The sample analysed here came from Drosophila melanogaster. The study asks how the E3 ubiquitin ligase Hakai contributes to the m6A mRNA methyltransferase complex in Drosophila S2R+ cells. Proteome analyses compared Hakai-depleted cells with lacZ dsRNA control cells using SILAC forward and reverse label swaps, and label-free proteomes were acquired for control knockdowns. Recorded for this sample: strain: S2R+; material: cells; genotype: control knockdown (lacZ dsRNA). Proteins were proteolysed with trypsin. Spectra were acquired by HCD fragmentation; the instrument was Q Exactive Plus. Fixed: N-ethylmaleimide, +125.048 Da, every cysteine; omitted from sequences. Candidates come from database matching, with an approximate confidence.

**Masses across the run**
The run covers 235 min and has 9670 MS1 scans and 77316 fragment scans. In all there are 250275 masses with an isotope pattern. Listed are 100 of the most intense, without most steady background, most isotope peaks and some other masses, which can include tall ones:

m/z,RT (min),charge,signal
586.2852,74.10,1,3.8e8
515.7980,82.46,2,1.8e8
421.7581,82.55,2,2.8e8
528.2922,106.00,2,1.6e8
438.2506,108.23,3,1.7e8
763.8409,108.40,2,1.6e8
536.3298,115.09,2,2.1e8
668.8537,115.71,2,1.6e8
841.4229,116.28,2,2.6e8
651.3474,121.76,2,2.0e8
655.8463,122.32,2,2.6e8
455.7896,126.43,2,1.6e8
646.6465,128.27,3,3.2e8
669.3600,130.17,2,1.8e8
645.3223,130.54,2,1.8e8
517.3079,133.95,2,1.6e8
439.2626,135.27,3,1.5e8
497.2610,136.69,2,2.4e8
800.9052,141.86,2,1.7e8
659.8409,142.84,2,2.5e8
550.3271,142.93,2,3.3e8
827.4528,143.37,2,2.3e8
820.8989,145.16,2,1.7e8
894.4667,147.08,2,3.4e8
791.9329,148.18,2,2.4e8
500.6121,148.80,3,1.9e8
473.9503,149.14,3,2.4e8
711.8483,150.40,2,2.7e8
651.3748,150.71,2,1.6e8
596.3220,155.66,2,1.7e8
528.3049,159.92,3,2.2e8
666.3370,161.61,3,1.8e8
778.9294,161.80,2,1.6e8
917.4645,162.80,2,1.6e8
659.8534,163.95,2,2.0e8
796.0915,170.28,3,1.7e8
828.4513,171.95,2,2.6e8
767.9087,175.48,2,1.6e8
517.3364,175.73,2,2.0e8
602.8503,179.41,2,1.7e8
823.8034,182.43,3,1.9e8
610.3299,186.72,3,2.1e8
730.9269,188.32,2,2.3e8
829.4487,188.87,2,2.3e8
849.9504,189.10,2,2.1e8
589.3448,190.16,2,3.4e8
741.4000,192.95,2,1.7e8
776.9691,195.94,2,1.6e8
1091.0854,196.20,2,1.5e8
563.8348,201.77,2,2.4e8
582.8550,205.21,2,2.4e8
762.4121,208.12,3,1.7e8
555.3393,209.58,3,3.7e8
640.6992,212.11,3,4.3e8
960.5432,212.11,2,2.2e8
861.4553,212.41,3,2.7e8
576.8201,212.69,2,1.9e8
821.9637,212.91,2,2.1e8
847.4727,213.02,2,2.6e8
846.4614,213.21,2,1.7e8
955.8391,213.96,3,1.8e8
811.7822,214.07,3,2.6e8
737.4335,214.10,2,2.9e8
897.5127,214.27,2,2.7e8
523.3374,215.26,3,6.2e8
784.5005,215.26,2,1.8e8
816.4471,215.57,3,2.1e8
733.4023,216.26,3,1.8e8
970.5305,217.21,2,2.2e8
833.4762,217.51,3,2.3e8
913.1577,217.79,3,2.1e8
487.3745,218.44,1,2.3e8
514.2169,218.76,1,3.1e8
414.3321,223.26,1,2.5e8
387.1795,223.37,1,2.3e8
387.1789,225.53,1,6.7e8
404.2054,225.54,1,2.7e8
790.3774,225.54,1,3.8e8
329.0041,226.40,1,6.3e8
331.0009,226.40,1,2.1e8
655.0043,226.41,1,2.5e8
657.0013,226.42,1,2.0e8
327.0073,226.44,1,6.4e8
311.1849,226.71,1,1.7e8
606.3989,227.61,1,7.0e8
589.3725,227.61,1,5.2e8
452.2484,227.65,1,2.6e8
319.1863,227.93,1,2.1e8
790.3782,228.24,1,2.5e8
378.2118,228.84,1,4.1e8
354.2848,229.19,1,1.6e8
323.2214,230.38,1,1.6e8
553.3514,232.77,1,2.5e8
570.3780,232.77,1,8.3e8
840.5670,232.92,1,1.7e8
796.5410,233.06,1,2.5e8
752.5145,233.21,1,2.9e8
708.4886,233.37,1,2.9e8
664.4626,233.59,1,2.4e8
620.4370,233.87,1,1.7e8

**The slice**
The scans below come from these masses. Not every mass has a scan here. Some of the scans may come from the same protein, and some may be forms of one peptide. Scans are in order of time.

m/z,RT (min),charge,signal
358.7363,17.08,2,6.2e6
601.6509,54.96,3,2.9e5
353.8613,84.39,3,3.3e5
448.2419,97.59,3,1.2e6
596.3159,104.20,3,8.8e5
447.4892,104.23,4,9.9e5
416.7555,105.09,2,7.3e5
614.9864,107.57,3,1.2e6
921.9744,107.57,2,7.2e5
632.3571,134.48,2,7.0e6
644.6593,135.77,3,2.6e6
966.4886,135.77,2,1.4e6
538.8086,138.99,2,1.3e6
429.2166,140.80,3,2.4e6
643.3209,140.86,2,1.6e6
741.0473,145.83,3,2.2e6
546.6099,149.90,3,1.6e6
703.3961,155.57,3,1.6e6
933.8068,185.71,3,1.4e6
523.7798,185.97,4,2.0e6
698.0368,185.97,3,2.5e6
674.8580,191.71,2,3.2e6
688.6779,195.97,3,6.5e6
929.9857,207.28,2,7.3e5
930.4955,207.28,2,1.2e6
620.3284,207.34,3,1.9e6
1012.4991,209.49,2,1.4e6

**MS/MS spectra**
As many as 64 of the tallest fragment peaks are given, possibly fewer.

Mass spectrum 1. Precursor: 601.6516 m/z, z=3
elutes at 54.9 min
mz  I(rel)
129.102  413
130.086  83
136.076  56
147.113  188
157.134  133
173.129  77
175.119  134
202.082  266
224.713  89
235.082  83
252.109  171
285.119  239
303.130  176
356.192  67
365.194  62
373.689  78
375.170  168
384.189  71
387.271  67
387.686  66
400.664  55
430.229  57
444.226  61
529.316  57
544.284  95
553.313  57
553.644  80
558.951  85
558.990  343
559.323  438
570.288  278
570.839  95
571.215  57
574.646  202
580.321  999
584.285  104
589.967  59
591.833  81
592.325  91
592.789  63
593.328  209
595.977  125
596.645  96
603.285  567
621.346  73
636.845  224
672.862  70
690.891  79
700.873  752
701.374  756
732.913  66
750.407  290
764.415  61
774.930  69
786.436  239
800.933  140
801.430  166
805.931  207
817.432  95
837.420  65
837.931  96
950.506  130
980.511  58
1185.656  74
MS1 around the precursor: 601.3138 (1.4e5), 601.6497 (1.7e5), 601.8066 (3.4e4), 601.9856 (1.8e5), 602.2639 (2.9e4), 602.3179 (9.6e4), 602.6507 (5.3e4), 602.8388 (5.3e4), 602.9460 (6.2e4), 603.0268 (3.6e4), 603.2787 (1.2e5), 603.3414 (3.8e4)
Fragment annotation: [(147.11, "y1 +K"), (786.44, "y7"), (1185.66, "y11"), (593.33, "y11++"), (636.85, "y12++ +S"), (700.87, "y14++ +GA"), (750.41, "y15++ +V"), (800.93, "y16++ +T"), (202.08, "b2 +SN"), (303.13, "b3 +T"), (129.10, "y1-H2O"), (130.09, "y1-NH3"), (285.12, "b3-H2O"), (384.19, "b4-H2O"), (701.37, "y14++ isotope"), (801.43, "y16++ isotope")]
Peptide candidates:
1) SNTVGASPSSKPTAEQLK selected as M+1 (0.90)
From: FI17814p1 (plx, E1JJ52)

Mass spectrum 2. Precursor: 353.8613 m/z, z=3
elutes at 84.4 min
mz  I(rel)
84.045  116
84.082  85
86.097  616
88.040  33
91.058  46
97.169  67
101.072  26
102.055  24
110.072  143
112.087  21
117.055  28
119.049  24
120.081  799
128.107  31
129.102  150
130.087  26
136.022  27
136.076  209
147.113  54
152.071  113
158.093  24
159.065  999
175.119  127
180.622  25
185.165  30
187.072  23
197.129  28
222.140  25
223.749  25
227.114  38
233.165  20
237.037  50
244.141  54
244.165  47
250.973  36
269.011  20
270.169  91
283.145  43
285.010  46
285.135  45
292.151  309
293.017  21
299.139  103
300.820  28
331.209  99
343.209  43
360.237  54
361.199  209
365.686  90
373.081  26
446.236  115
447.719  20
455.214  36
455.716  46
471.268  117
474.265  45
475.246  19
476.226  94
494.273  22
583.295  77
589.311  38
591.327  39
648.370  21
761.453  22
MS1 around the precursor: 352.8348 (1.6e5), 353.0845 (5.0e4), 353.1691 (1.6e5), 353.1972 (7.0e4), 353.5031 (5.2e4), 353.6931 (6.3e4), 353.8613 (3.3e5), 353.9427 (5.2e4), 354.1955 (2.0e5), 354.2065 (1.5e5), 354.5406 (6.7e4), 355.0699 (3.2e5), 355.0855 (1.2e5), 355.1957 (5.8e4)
Fragment annotation: [(175.12, "y1 +R"), (361.20, "y2 +W"), (476.23, "y3 +D"), (589.31, "y4 +L"), (244.14, "b2 +SR"), (343.21, "b3 +V"), (471.27, "b4 +Q"), (158.09, "y1-NH3"), (227.11, "b2-NH3"), (84.05, "Q-NH3 immonium"), (86.10, "L/I immonium"), (88.04, "D immonium"), (101.07, "Q immonium"), (112.09, "R-NH3 immonium")]
Peptide candidates:
1) SRVQLDWR (0.99)
From: SD04505p (CG14971, Q960F0)

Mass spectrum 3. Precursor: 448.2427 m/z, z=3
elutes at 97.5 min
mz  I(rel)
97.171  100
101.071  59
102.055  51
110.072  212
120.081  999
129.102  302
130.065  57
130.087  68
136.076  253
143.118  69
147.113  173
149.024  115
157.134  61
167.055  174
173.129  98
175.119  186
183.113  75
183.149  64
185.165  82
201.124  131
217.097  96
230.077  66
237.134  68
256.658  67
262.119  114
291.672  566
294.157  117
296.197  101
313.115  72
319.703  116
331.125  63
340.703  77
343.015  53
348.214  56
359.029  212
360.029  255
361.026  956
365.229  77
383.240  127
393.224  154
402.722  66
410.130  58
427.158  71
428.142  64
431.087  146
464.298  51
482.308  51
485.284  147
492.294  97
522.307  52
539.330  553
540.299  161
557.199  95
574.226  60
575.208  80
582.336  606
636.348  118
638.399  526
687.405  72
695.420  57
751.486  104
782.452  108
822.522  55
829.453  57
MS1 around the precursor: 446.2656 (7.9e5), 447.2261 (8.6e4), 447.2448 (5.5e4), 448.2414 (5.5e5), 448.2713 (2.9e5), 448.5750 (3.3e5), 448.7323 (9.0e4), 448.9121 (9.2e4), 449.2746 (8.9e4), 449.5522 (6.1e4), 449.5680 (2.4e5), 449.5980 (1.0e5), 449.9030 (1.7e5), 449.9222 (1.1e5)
Fragment annotation: [(147.11, "y1 +K"), (383.24, "y3 +HV"), (482.31, "y4 +V"), (539.33, "y5 +G"), (638.40, "y6 +V"), (319.70, "y6++"), (751.49, "y7 +I"), (822.52, "y8 +A"), (262.12, "b2 +FN"), (129.10, "y1-H2O"), (130.09, "y1-NH3"), (365.23, "y3-H2O"), (464.30, "y4-H2O"), (522.31, "y5-NH3"), (574.23, "b6-H2O"), (575.21, "b6-NH3"), (294.16, "int GVH"), (331.13, "int DGSA"), (393.22, "int VGVH"), (110.07, "H immonium"), (120.08, "F immonium")]
Peptide candidates:
1) FNDGSAIVGVHVK (0.99)
From: SD04505p (CG14971, Q960F0)

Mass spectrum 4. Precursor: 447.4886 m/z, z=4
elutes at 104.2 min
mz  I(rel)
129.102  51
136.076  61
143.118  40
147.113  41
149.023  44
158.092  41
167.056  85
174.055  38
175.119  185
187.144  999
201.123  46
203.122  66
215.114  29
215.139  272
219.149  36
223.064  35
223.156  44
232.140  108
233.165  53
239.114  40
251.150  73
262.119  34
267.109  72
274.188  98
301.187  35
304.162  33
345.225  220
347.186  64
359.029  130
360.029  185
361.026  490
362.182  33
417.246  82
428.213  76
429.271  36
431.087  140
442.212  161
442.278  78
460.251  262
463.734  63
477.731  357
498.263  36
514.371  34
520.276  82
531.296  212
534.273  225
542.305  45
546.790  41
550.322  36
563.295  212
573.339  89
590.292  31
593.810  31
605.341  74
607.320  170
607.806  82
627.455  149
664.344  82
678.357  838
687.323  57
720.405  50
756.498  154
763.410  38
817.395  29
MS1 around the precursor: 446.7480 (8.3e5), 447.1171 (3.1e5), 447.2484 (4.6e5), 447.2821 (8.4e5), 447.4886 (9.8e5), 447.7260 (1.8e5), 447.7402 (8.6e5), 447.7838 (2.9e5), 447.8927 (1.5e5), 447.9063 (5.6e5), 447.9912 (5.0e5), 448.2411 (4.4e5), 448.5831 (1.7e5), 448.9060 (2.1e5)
Fragment annotation: [(175.12, "y1 +R"), (232.14, "y2 +G"), (345.23, "y3 +L"), (460.25, "y4 +D"), (573.34, "y5 +I"), (720.41, "y6 +F"), (417.25, "y7++ +I"), (251.15, "b2 +HL"), (442.21, "b7++"), (477.73, "b8++ +A"), (534.27, "b9++ +I"), (607.81, "b10++ +F"), (664.34, "b11++ +I"), (158.09, "y1-NH3"), (215.11, "y2-NH3"), (223.16, "a2")]
Peptide candidates:
1) HLTEHQHAIFIDLGR (0.99)
From: FI17814p1 (plx, E1JJ52)

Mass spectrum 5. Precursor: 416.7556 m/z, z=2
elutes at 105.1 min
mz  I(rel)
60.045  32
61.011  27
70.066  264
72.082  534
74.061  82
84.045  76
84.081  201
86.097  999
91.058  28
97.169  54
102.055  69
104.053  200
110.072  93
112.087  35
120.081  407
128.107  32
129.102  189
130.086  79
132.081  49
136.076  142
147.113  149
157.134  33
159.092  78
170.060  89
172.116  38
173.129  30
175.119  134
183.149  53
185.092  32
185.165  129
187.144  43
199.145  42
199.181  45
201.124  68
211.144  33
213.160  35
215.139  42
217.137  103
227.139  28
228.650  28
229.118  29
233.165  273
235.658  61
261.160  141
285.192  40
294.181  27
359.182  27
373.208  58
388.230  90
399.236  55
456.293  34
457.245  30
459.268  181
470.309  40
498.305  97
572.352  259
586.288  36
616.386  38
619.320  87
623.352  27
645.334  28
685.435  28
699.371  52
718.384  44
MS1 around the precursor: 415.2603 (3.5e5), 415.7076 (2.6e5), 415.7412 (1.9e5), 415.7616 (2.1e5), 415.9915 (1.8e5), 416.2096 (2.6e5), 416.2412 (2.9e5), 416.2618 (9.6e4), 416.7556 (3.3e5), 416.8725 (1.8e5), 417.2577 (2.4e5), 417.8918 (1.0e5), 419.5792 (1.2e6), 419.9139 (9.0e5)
Fragment annotation: [(175.12, "y1 +R"), (388.23, "y4 +AAA"), (459.27, "y5 +A"), (572.35, "y6 +L"), (685.44, "y7 +L"), (261.16, "b2 +FL"), (498.31, "b5-H2O"), (233.17, "a2"), (86.10, "L/I immonium"), (112.09, "R-NH3 immonium"), (120.08, "F immonium")]
Peptide candidates:
1) FLLAAAAR (0.99)
From: SD04505p (CG14971, Q960F0)

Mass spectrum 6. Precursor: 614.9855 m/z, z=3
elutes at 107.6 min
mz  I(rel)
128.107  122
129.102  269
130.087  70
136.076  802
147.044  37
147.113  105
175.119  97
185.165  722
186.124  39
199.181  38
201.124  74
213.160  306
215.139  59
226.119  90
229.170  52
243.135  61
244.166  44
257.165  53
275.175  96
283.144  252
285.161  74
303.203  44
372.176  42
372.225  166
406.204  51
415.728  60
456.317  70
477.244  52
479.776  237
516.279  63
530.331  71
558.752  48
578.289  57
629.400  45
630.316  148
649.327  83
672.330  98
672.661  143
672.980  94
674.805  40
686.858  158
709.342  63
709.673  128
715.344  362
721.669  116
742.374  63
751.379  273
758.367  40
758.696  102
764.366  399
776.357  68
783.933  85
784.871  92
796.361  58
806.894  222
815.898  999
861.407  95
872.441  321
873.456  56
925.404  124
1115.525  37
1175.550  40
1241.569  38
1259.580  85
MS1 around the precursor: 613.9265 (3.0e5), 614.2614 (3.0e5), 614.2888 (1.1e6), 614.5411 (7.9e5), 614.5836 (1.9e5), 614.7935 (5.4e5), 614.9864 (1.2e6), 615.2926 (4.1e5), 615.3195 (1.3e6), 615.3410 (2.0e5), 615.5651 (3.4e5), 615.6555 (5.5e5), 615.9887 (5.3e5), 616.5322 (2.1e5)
Fragment annotation: [(147.11, "y1 +K"), (372.23, "y3 +PQ"), (516.28, "y5 +GS"), (630.32, "y11++"), (686.86, "y12++ +L"), (751.38, "y13++ +E"), (815.90, "y14++ +E"), (872.44, "y15++ +L"), (213.16, "b2 +VL"), (129.10, "y1-H2O"), (130.09, "y1-NH3"), (742.37, "y13-H2O++"), (806.89, "y14-H2O++"), (185.17, "a2"), (215.14, "int LT"), (226.12, "int PQ"), (243.14, "int LE"), (372.18, "int LEE")]
Peptide candidates:
1) VLEELTERDELGSPQK (0.99)
From: FI17814p1 (plx, E1JJ52)

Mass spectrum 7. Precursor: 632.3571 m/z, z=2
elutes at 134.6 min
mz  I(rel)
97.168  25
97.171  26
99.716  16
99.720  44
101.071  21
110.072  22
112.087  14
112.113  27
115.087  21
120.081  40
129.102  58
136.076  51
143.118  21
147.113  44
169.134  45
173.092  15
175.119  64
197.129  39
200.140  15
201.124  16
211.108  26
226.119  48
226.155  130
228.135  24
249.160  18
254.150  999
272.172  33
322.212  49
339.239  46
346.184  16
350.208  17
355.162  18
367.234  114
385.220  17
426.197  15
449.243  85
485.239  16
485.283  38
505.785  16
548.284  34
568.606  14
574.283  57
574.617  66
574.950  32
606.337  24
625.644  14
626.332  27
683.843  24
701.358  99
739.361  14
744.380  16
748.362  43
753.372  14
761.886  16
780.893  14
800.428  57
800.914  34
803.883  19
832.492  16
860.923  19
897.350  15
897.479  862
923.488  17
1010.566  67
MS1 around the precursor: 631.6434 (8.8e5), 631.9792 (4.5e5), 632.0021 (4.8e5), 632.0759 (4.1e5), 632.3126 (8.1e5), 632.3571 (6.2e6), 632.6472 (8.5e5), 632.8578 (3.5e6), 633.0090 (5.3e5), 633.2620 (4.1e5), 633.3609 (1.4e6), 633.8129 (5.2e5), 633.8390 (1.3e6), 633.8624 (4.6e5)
Fragment annotation: no assignments
Peptide candidates: not identified

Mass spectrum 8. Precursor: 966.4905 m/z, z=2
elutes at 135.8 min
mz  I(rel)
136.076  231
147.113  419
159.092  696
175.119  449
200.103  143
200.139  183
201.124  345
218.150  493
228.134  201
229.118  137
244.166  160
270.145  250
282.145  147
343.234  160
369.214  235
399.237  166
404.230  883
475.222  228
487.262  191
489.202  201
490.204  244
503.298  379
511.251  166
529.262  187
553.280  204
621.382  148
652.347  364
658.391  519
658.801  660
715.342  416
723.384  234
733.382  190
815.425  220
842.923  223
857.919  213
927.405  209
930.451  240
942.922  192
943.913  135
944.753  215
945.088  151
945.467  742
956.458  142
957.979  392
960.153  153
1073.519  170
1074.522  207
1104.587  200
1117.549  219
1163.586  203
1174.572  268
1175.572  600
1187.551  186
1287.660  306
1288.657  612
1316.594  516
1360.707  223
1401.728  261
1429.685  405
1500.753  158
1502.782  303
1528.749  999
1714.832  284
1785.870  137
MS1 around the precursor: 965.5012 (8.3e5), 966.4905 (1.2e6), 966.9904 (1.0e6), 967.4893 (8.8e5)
Fragment annotation: [(147.11, "y1 +K"), (218.15, "y2 +A"), (404.23, "y3 +W"), (503.30, "y4 +V"), (1117.55, "y9"), (399.24, "b3 +RIE"), (815.43, "b7"), (930.45, "b8 +D"), (1187.55, "b10 +EQ"), (1316.59, "b11 +E"), (658.80, "b11++"), (1429.69, "b12 +I"), (715.34, "b12++"), (1528.75, "b13 +V"), (1714.83, "b14 +W"), (857.92, "b14++"), (1785.87, "b15 +A"), (200.14, "y2-H2O"), (201.12, "y2-NH3"), (1500.75, "a13"), (957.98, "precursor-NH3++"), (159.09, "W immonium")]
Peptide candidates:
1) RIETLSDDEQEIVWAK (0.99)
From: FI17814p1 (plx, E1JJ52)
Probably co-isolated: EVAQTILTQPDQLTESR (2+), giving y1 175.12, b2 229.12, b5 529.26, y6 733.38, y8 945.47, y9 1073.52, y10 1174.57, y11 1287.66

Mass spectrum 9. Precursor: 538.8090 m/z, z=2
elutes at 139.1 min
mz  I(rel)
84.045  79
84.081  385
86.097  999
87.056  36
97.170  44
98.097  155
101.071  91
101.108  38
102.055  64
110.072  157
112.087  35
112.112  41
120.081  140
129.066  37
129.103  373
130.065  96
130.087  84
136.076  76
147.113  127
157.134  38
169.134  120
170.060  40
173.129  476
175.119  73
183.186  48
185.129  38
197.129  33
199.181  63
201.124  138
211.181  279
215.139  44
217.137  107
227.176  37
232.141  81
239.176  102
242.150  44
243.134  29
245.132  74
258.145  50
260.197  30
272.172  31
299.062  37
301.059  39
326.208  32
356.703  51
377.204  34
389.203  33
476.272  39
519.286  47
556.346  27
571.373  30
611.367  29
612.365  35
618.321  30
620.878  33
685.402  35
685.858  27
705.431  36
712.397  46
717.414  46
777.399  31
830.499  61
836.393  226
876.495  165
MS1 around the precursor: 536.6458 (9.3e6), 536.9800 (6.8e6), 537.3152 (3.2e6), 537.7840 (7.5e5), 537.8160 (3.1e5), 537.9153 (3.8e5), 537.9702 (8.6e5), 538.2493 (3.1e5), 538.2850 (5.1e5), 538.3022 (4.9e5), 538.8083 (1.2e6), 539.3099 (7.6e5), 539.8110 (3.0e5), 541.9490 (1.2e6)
Fragment annotation: [(147.11, "y1 +K"), (260.20, "y2 +L"), (705.43, "y6"), (876.50, "y8 +GN"), (201.12, "b2 +SI"), (258.15, "b3 +G"), (129.10, "y1-H2O"), (130.09, "y1-NH3"), (173.13, "a2"), (84.05, "Q-NH3 immonium"), (84.08, "K-NH3 immonium"), (86.10, "L/I immonium"), (87.06, "N immonium"), (101.07, "Q immonium"), (101.11, "K immonium"), (120.08, "F immonium")]
Peptide candidates:
1) SIGNGFLQLK (0.99)
From: FI17814p1 (plx, E1JJ52)

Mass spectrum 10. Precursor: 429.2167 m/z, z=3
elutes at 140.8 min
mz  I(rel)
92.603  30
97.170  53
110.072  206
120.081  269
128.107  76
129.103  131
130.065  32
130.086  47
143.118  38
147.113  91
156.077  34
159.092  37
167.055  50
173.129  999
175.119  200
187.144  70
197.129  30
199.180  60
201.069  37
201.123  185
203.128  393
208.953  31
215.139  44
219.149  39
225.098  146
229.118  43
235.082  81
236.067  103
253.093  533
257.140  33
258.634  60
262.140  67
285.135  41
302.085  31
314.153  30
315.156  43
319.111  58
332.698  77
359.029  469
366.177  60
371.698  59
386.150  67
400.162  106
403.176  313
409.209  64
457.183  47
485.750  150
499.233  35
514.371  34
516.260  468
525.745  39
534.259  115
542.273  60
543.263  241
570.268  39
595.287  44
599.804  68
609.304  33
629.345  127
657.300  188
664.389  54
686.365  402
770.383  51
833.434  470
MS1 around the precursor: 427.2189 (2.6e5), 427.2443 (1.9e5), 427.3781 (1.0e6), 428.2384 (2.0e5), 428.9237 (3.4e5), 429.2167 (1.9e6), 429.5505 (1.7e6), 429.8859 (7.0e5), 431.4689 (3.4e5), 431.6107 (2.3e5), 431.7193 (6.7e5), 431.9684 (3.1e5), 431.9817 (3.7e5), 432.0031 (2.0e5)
Fragment annotation: [(175.12, "y1 +R"), (403.18, "y2 +C"), (516.26, "y3 +I"), (258.63, "y3++"), (629.35, "y4 +I"), (686.37, "y5 +G"), (833.43, "y6 +F"), (485.75, "y7++ +H"), (543.26, "y8++ +D"), (599.80, "y9++ +L"), (201.12, "b2 +SL"), (657.30, "b6"), (770.38, "b7 +I"), (386.15, "y2-NH3"), (499.23, "y3-NH3"), (534.26, "y8-H2O++"), (173.13, "a2"), (225.10, "int DH-CO"), (229.12, "int LD"), (253.09, "int DH"), (257.14, "int HF-CO"), (285.14, "int HF"), (366.18, "int LDH"), (400.16, "int DHF"), (457.18, "int DHFG"), (110.07, "H immonium"), (120.08, "F immonium")]
Peptide candidates:
1) SLDHFGIICR (0.99)
From: FI17814p1 (plx, E1JJ52)

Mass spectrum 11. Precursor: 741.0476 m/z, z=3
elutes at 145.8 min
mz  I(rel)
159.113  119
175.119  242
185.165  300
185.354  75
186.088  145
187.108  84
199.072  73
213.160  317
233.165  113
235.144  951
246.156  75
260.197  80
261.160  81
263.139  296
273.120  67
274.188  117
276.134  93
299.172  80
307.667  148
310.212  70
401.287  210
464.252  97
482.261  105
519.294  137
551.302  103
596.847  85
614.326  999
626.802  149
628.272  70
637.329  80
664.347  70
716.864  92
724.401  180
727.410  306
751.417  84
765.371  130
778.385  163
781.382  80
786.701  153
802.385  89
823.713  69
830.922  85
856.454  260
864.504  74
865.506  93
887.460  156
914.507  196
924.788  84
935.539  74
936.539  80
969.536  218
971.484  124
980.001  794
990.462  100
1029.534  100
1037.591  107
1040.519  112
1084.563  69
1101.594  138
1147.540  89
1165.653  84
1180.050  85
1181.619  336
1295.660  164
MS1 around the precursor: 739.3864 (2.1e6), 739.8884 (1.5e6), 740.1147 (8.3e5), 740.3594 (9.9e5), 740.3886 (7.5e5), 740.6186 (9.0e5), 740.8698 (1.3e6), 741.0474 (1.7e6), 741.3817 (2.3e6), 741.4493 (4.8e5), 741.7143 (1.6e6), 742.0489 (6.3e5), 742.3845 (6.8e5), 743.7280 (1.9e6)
Fragment annotation: [(175.12, "y1 +R"), (274.19, "y2 +V"), (614.33, "y5 +PNE"), (307.67, "y5++"), (727.41, "y6 +L"), (856.45, "y7 +E"), (969.54, "y8 +L"), (1084.56, "y9 +D"), (1181.62, "y10 +P"), (1295.66, "y11 +N"), (716.86, "y12++ +H"), (781.38, "y13++ +E"), (830.92, "y14++ +V"), (887.46, "y15++ +L"), (980.00, "y17++ +GQ"), (1029.53, "y18++ +V"), (263.14, "b2 +YV"), (1040.52, "b9"), (626.80, "b11++ +PD"), (971.48, "y17-NH3++"), (235.14, "a2"), (185.17, "int LV-CO"), (186.09, "int GQ"), (213.16, "int LV"), (299.17, "int GQL")]
Peptide candidates:
1) YVGQLVEHNPDLELPNEVR (0.99)
From: FI17814p1 (plx, E1JJ52)

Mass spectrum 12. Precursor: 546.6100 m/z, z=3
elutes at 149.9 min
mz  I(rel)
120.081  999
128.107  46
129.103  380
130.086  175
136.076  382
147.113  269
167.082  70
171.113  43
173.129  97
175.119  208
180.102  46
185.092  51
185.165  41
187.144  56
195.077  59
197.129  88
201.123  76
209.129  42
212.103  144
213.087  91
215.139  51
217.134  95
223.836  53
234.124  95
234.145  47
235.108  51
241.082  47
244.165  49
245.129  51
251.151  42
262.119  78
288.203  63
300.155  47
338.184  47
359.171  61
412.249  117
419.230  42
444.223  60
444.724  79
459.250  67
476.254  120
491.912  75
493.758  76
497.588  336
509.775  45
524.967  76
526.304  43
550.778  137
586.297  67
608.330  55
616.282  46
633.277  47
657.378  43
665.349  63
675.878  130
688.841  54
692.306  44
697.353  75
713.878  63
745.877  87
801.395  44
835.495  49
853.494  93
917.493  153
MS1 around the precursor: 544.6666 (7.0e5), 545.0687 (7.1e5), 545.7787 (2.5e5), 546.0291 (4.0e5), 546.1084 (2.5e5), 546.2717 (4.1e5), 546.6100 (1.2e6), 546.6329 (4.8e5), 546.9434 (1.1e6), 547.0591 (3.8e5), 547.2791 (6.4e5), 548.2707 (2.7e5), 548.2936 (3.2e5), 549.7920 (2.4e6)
Fragment annotation: [(147.11, "y1 +K"), (187.14, "y3++ +LL"), (657.38, "y5 +HM[Oxidation]"), (917.49, "y7 +PY"), (459.25, "y7++"), (509.78, "y8++ +T"), (697.35, "y11++ +NFN"), (745.88, "y12++ +P"), (497.59, "y12+++"), (245.13, "b2 +FP"), (359.17, "b3 +N"), (633.28, "b10++"), (129.10, "y1-H2O"), (130.09, "y1-NH3"), (853.49, "y7-CH4SO"), (665.35, "y11-CH4SO++"), (688.84, "y11-NH3++"), (713.88, "y12-CH4SO++"), (217.13, "a2"), (212.10, "int PN"), (234.12, "int NF-CO"), (262.12, "int NF"), (120.08, "F immonium"), (136.08, "Y immonium")]
Peptide candidates:
1) FPNFNTPYHM[Oxidation]LLK (0.99)
From: FI17814p1 (plx, E1JJ52)

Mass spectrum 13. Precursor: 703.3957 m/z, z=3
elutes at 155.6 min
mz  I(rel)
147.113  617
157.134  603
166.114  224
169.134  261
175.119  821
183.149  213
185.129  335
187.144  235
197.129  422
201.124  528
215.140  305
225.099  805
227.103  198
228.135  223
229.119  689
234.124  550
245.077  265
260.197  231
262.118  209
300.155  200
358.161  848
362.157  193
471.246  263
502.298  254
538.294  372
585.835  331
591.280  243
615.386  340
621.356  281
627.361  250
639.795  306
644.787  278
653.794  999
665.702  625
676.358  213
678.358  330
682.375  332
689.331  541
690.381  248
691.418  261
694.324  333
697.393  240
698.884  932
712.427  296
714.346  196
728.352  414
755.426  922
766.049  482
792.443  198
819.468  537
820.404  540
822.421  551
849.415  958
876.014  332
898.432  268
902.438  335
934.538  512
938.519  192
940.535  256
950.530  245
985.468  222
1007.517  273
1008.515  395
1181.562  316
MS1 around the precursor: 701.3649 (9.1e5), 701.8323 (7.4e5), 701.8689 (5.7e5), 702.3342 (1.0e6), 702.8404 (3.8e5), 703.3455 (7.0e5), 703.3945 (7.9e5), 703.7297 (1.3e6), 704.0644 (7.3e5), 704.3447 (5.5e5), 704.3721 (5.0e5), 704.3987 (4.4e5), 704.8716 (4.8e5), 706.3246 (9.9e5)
Fragment annotation: [(147.11, "y1 +K"), (260.20, "y2 +I"), (691.42, "y6"), (934.54, "y8 +DK"), (585.84, "y10++ +HV"), (698.88, "y12++ +PE"), (755.43, "y13++ +L"), (819.47, "y14++ +K"), (876.01, "y15++ +L"), (940.54, "y16++ +E"), (627.36, "y16+++"), (665.70, "y17+++ +D"), (229.12, "b2 +LD"), (358.16, "b3 +E"), (471.25, "b4 +L"), (712.43, "b6 +KL"), (938.52, "b8 +PE"), (538.29, "b9++ +H"), (201.12, "a2"), (697.39, "precursor-H2O+++")]
Peptide candidates:
1) LDELKLPEHVDKFVANIK (0.99)
From: FI17814p1 (plx, E1JJ52)

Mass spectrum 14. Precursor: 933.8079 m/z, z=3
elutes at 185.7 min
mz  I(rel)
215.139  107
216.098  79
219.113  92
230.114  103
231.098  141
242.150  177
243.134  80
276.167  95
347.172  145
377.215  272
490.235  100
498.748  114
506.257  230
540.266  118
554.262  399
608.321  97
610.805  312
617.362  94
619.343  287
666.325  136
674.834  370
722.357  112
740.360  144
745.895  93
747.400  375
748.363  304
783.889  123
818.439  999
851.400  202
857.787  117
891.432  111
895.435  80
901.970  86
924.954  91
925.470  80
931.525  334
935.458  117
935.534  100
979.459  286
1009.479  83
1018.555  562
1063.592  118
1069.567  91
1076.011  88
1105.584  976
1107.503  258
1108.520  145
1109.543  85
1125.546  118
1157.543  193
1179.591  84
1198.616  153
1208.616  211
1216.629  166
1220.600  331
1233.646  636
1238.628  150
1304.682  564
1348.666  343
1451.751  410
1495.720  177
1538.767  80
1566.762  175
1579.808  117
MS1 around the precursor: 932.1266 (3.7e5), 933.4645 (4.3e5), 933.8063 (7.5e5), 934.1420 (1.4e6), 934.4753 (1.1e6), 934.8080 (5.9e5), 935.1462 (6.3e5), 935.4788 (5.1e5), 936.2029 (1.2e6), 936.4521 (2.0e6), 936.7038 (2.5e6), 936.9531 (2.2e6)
Fragment annotation: [(276.17, "y2 +TR"), (377.22, "y3 +T"), (506.26, "y4 +E"), (619.34, "y5 +L"), (747.40, "y6 +Q"), (818.44, "y7 +A"), (931.53, "y8 +I"), (1018.56, "y9 +S"), (1105.58, "y10 +S"), (1233.65, "y11 +Q"), (1304.68, "y12 +A"), (1451.75, "y13 +F"), (1579.81, "y14 +Q"), (230.11, "b2 +TQ"), (722.36, "b6"), (851.40, "b7 +E"), (979.46, "b8 +Q"), (490.24, "b8++"), (554.26, "b9++ +Q"), (1220.60, "b10 +L"), (610.81, "b10++"), (1348.67, "b11 +Q"), (674.83, "b11++"), (1495.72, "b12 +F"), (748.36, "b12++"), (1566.76, "b13 +A"), (783.89, "b13++"), (891.43, "b15++ +QS"), (1216.63, "y11-NH3"), (608.32, "y11-H2O++"), (901.97, "y16-H2O++"), (666.33, "b11-NH3++"), (1538.77, "a13"), (215.14, "int LE-CO"), (216.10, "int QS"), (219.11, "int FA"), (231.10, "int ET"), (242.15, "int QL"), (243.13, "int LE"), (347.17, "int QFA")]
Peptide candidates:
1) TQNQHLEQQLQFAQSSIAQLETTR (0.99)
From: FI17814p1 (plx, E1JJ52)

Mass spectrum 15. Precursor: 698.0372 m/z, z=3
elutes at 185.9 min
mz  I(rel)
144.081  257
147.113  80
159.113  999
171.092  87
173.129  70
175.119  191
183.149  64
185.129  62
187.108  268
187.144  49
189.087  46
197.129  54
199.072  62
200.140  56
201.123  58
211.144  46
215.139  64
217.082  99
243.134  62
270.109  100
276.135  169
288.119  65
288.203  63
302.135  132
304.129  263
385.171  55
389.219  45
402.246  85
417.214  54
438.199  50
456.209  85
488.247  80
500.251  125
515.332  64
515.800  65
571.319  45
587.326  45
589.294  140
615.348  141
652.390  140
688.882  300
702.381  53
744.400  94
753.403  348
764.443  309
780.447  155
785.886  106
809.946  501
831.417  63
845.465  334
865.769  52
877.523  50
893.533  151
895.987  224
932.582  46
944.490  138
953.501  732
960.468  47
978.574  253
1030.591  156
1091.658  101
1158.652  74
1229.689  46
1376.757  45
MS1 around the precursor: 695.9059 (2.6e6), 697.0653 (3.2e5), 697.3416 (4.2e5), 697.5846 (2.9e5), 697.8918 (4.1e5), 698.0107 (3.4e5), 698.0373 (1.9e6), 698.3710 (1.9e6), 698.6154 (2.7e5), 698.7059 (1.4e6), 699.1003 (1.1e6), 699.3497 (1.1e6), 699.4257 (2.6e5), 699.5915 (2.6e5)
Fragment annotation: [(175.12, "y1 +R"), (288.20, "y2 +L"), (402.25, "y3 +N"), (515.33, "y4 +L"), (652.39, "y5 +H"), (780.45, "y6 +Q"), (893.53, "y7 +L"), (1030.59, "y8 +H"), (515.80, "y8++"), (1158.65, "y9 +Q"), (1229.69, "y10 +A"), (615.35, "y10++"), (1376.76, "y11 +F"), (688.88, "y11++"), (753.40, "y12++ +E"), (809.95, "y13++ +L"), (845.47, "y14++ +A"), (895.99, "y15++ +T"), (953.50, "y16++ +D"), (187.11, "b2 +SV"), (302.14, "b3 +D"), (571.32, "y9-NH3++"), (744.40, "y12-H2O++"), (944.49, "y16-H2O++"), (385.17, "b4-H2O"), (456.21, "b5-H2O"), (159.11, "a2"), (185.13, "int AL"), (189.09, "int DT-CO"), (199.07, "int DT-H2O"), (215.14, "int LE-CO"), (217.08, "int DT"), (243.13, "int LE"), (270.11, "int DTA-H2O"), (288.12, "int DTA")]
Peptide candidates:
1) SVDTALEFAQHLQHLNLR (0.99)
From: Uncharacterized protein, isoform C (mdcds_8484, M9PCP3)

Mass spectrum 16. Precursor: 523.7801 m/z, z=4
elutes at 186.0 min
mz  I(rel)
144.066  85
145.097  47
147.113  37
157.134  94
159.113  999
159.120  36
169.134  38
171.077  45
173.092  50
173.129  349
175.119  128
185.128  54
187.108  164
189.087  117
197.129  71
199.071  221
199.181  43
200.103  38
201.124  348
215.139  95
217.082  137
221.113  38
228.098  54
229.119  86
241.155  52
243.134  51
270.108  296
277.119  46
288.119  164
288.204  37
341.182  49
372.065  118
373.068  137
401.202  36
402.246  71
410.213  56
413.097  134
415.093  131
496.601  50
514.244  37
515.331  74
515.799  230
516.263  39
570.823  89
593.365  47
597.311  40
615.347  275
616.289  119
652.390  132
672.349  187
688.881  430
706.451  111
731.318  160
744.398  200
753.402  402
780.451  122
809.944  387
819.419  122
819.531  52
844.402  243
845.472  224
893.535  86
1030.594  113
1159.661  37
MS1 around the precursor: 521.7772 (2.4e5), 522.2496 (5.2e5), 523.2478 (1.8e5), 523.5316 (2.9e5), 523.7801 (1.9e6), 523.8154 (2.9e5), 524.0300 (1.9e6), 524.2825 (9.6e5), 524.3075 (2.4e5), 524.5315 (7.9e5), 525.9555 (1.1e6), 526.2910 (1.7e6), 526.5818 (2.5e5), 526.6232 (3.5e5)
The same neutral mass as scan 15, at another charge and at about the same time. Recurring here: that scan's y7, y8, y8++, y10++, y11++, y12++, y13++ and y14++.
Fragment annotation: [(175.12, "y1 +R"), (288.20, "y2 +L"), (402.25, "y3 +N"), (515.33, "y4 +L"), (652.39, "y5 +H"), (780.45, "y6 +Q"), (893.54, "y7 +L"), (1030.59, "y8 +H"), (515.80, "y8++"), (615.35, "y10++ +AQ"), (688.88, "y11++ +F"), (753.40, "y12++ +E"), (809.94, "y13++ +L"), (845.47, "y14++ +A"), (187.11, "b2 +SV"), (744.40, "y12-H2O++"), (159.11, "a2"), (145.10, "int TA-CO"), (157.13, "int AL-CO"), (173.09, "int TA"), (185.13, "int AL"), (189.09, "int DT-CO"), (199.07, "int DT-H2O"), (200.10, "int AQ"), (215.14, "int LE-CO"), (217.08, "int DT"), (243.13, "int LE"), (270.11, "int DTA-H2O"), (277.12, "int EF"), (288.12, "int DTA"), (401.20, "int DTAL")]
Peptide candidates:
1) SVDTALEFAQHLQHLNLR (0.99)
From: Uncharacterized protein, isoform C (mdcds_8484, M9PCP3)

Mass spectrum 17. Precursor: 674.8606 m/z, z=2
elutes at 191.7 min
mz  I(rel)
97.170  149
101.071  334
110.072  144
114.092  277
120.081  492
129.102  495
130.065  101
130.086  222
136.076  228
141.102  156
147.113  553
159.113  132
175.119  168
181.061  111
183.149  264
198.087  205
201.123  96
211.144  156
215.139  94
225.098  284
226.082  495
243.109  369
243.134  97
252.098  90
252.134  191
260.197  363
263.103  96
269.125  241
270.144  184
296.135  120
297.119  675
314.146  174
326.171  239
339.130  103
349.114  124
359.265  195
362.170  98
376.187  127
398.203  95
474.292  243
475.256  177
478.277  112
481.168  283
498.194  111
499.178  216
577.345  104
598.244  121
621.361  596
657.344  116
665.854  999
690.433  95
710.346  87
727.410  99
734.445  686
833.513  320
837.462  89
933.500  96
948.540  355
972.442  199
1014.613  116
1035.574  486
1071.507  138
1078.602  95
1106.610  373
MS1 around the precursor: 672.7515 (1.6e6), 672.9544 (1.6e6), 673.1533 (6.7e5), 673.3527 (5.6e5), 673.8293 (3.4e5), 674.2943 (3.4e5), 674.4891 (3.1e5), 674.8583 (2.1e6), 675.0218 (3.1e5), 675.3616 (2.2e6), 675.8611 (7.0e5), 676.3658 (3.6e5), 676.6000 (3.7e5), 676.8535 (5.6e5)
Fragment annotation: [(147.11, "y1 +K"), (260.20, "y2 +L"), (359.27, "y3 +V"), (474.29, "y4 +D"), (621.36, "y5 +F"), (734.45, "y6 +I"), (833.51, "y7 +V"), (948.54, "y8 +D"), (1035.57, "y9 +S"), (1106.61, "y10 +A"), (243.11, "b2 +QN"), (314.15, "b3 +A"), (129.10, "y1-H2O"), (130.09, "y1-NH3"), (225.10, "b2-H2O"), (226.08, "b2-NH3"), (296.14, "b3-H2O"), (297.12, "b3-NH3"), (498.19, "b5-H2O"), (499.18, "b5-NH3"), (598.24, "b6-NH3"), (710.35, "b7-H2O"), (972.44, "b9-H2O"), (1071.51, "b10-H2O"), (101.07, "a1"), (665.85, "precursor-H2O++"), (263.10, "int FD"), (362.17, "int FDV"), (376.19, "int IFD"), (475.26, "int DVIF"), (120.08, "F immonium")]
Peptide candidates:
1) QNASDVIFDVLK (0.99)
From: SD04505p (CG14971, Q960F0)

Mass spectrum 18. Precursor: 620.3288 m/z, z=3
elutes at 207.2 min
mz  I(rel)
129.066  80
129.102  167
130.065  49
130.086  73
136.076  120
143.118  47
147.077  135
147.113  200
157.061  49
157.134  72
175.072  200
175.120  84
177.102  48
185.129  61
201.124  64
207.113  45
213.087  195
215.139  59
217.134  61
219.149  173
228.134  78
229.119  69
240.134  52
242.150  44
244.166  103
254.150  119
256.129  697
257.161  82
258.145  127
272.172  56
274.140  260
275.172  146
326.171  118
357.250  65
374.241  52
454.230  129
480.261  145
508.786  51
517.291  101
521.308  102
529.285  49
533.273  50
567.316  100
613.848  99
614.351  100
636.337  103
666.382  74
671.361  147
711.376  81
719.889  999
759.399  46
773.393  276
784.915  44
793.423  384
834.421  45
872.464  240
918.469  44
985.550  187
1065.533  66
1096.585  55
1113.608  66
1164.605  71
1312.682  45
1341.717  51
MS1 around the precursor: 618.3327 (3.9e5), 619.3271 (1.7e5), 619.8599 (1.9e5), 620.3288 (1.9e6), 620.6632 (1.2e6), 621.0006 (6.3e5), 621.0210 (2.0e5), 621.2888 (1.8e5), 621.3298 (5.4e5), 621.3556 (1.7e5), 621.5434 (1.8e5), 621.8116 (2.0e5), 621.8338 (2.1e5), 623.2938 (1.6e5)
Fragment annotation: [(147.11, "y1 +K"), (275.17, "y2 +Q"), (374.24, "y3 +V"), (521.31, "y4 +F"), (636.34, "y5 +D"), (773.39, "y6 +H"), (872.46, "y7 +V"), (985.55, "y8 +L"), (1113.61, "y9 +Q"), (613.85, "y10++ +L"), (1341.72, "y11 +D"), (671.36, "y11++"), (719.89, "y12++ +P"), (793.42, "y13++ +F"), (529.29, "y13+++"), (175.07, "b2 +SS"), (274.14, "b3 +V"), (129.10, "y1-H2O"), (130.09, "y1-NH3"), (257.16, "y2-H2O"), (258.15, "y2-NH3"), (1096.59, "y9-NH3"), (711.38, "y12-NH3++"), (784.92, "y13-NH3++"), (157.06, "b2-H2O"), (256.13, "b3-H2O"), (147.08, "a2"), (201.12, "int DL-CO"), (213.09, "int PD"), (228.13, "int VQ"), (229.12, "int DL"), (242.15, "int LQ"), (326.17, "int PDL"), (454.23, "int PDLQ"), (567.32, "int PDLQL"), (666.38, "int PDLQLV"), (614.35, "y10++ isotope")]
Peptide candidates:
1) SSVFPDLQLVHDFVQK (0.99)
From: Uncharacterized protein, isoform C (mdcds_8484, M9PCP3)

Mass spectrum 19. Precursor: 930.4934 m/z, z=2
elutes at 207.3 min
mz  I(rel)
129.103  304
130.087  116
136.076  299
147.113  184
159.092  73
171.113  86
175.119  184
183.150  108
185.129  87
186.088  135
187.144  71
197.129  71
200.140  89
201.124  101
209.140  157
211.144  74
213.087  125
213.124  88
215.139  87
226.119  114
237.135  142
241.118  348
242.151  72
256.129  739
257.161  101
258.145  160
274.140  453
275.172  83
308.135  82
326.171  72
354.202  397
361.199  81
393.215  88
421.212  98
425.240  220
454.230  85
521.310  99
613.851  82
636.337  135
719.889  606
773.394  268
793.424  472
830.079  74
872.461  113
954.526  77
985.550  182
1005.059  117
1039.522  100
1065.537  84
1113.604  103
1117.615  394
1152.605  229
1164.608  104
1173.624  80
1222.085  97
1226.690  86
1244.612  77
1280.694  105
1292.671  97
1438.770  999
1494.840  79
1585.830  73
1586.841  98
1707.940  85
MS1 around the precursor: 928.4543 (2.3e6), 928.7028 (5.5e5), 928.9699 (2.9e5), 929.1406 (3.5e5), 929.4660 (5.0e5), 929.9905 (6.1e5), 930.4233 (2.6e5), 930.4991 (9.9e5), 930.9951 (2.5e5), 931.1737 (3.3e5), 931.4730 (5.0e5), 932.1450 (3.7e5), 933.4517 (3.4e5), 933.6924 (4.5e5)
Fragment annotation: [(147.11, "y1 +K"), (275.17, "y2 +Q"), (521.31, "y4 +FV"), (636.34, "y5 +D"), (773.39, "y6 +H"), (872.46, "y7 +V"), (985.55, "y8 +L"), (1113.60, "y9 +Q"), (1226.69, "y10 +L"), (613.85, "y10++"), (1438.77, "y12 +PD"), (719.89, "y12++"), (1585.83, "y13 +F"), (793.42, "y13++"), (274.14, "b3 +SSV"), (421.21, "b4 +F"), (129.10, "y1-H2O"), (130.09, "y1-NH3"), (257.16, "y2-H2O"), (258.15, "y2-NH3"), (256.13, "b3-H2O"), (393.22, "a4"), (209.14, "int VH-CO"), (213.09, "int PD"), (237.14, "int VH"), (242.15, "int LQ"), (326.17, "int PDL"), (454.23, "int PDLQ"), (1586.84, "y13 isotope")]
Peptide candidates:
1) SSVFPDLQLVHDFVQK selected as M+1 (0.99)
From: Uncharacterized protein, isoform C (mdcds_8484, M9PCP3)

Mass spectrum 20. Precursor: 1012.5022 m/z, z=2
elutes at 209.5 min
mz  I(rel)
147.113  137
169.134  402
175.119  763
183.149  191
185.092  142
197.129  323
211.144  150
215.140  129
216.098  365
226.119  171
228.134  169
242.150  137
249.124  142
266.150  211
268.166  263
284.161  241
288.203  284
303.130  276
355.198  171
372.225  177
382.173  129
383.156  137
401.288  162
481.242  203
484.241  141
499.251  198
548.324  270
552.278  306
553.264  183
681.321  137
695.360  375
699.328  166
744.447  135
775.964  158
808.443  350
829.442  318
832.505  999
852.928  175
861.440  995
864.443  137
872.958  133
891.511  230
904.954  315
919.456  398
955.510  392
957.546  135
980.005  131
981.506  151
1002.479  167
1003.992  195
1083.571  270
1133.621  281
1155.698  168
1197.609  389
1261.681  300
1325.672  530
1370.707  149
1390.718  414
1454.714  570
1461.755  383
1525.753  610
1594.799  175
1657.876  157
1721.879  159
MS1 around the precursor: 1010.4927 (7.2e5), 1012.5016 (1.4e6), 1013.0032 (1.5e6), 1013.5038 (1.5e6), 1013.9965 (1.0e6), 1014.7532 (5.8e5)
Fragment annotation: [(175.12, "y1 +R"), (288.20, "y2 +L"), (401.29, "y3 +L"), (548.32, "y4 +M[Oxidation]"), (695.36, "y5 +M[Oxidation]"), (808.44, "y6 +L"), (955.51, "y7 +F"), (1083.57, "y8 +Q"), (1197.61, "y9 +N"), (1325.67, "y10 +Q"), (1454.71, "y11 +E"), (1525.75, "y12 +A"), (1721.88, "y14 +PV"), (861.44, "y14++"), (904.95, "y15++ +S"), (216.10, "b2 +TN"), (303.13, "b3 +S"), (499.25, "b5 +PV"), (699.33, "b7 +AE"), (744.45, "y6-CH4SO"), (891.51, "y7-CH4SO"), (1133.62, "y9-CH4SO"), (1261.68, "y10-CH4SO"), (1390.72, "y11-CH4SO"), (1461.76, "y12-CH4SO"), (1657.88, "y14-CH4SO"), (829.44, "y14-CH4SO++"), (852.93, "y14-NH3++"), (872.96, "y15-CH4SO++"), (382.17, "b4-H2O"), (383.16, "b4-NH3"), (481.24, "b5-H2O"), (552.28, "b6-H2O"), (553.26, "b6-NH3"), (681.32, "b7-H2O"), (1003.99, "precursor-NH3++"), (169.13, "int PV-CO"), (185.09, "int SP"), (197.13, "int PV"), (266.15, "int SPV-H2O"), (268.17, "int PVA"), (284.16, "int SPV"), (355.20, "int SPVA")]
Peptide candidates:
1) TNSPVAEQNQFLM[Oxidation]M[Oxidation]LLR (0.99)
From: FI17814p1 (plx, E1JJ52)

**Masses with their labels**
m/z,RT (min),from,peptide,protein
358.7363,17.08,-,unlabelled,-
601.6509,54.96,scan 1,SNTVGASPSSKPTAEQLK selected as M+1,plx
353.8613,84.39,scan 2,SRVQLDWR,SD04505p (Q960F0)
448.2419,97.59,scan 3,FNDGSAIVGVHVK,SD04505p (Q960F0)
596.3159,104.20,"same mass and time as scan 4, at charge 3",HLTEHQHAIFIDLGR,plx
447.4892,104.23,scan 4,HLTEHQHAIFIDLGR,plx
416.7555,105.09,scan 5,FLLAAAAR,SD04505p (Q960F0)
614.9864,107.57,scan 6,VLEELTERDELGSPQK,plx
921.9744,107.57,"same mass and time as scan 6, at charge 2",VLEELTERDELGSPQK,plx
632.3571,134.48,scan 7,unlabelled,-
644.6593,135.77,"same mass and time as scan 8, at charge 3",RIETLSDDEQEIVWAK,plx
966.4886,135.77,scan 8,RIETLSDDEQEIVWAK,plx
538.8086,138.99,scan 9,SIGNGFLQLK,plx
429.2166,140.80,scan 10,SLDHFGIICR,plx
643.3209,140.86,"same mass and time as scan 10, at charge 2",SLDHFGIICR,plx
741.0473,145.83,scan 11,YVGQLVEHNPDLELPNEVR,plx
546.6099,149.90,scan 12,FPNFNTPYHM[Oxidation]LLK,plx
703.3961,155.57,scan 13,LDELKLPEHVDKFVANIK,plx
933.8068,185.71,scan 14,TQNQHLEQQLQFAQSSIAQLETTR,plx
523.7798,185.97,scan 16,SVDTALEFAQHLQHLNLR,"Uncharacterized protein, isoform C (M9PCP3)"
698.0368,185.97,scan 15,SVDTALEFAQHLQHLNLR,"Uncharacterized protein, isoform C (M9PCP3)"
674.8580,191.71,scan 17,QNASDVIFDVLK,SD04505p (Q960F0)
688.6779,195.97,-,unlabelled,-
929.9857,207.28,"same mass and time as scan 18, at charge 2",SSVFPDLQLVHDFVQK,"Uncharacterized protein, isoform C (M9PCP3)"
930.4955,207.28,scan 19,SSVFPDLQLVHDFVQK selected as M+1,"Uncharacterized protein, isoform C (M9PCP3)"
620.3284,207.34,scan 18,SSVFPDLQLVHDFVQK,"Uncharacterized protein, isoform C (M9PCP3)"
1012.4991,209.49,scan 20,TNSPVAEQNQFLM[Oxidation]M[Oxidation]LLR,plx

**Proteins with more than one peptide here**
- Scans 1, 4, 6, 8, 9, 10, 11, 12, 13, 14 and 20: 11 peptides of FI17814p1 (plx, E1JJ52). These scans cover residues 82-91, 561-570, 648-663, 670-686, 773-790, 965-992, 1221-1244, 1271-1289, 1328-1343 and 1402-1419 of its 1572 residues.
- Scans 2, 3, 5 and 17: 4 peptides of SD04505p (CG14971, Q960F0). These scans cover residues 126-133, 143-150, 415-427 and 452-463 of its 469 residues.
- Scans 15, 16, 18 and 19: 2 peptides of Uncharacterized protein, isoform C (mdcds_8484, M9PCP3). These scans cover residues 71-86 and 180-197 of its 1318 residues.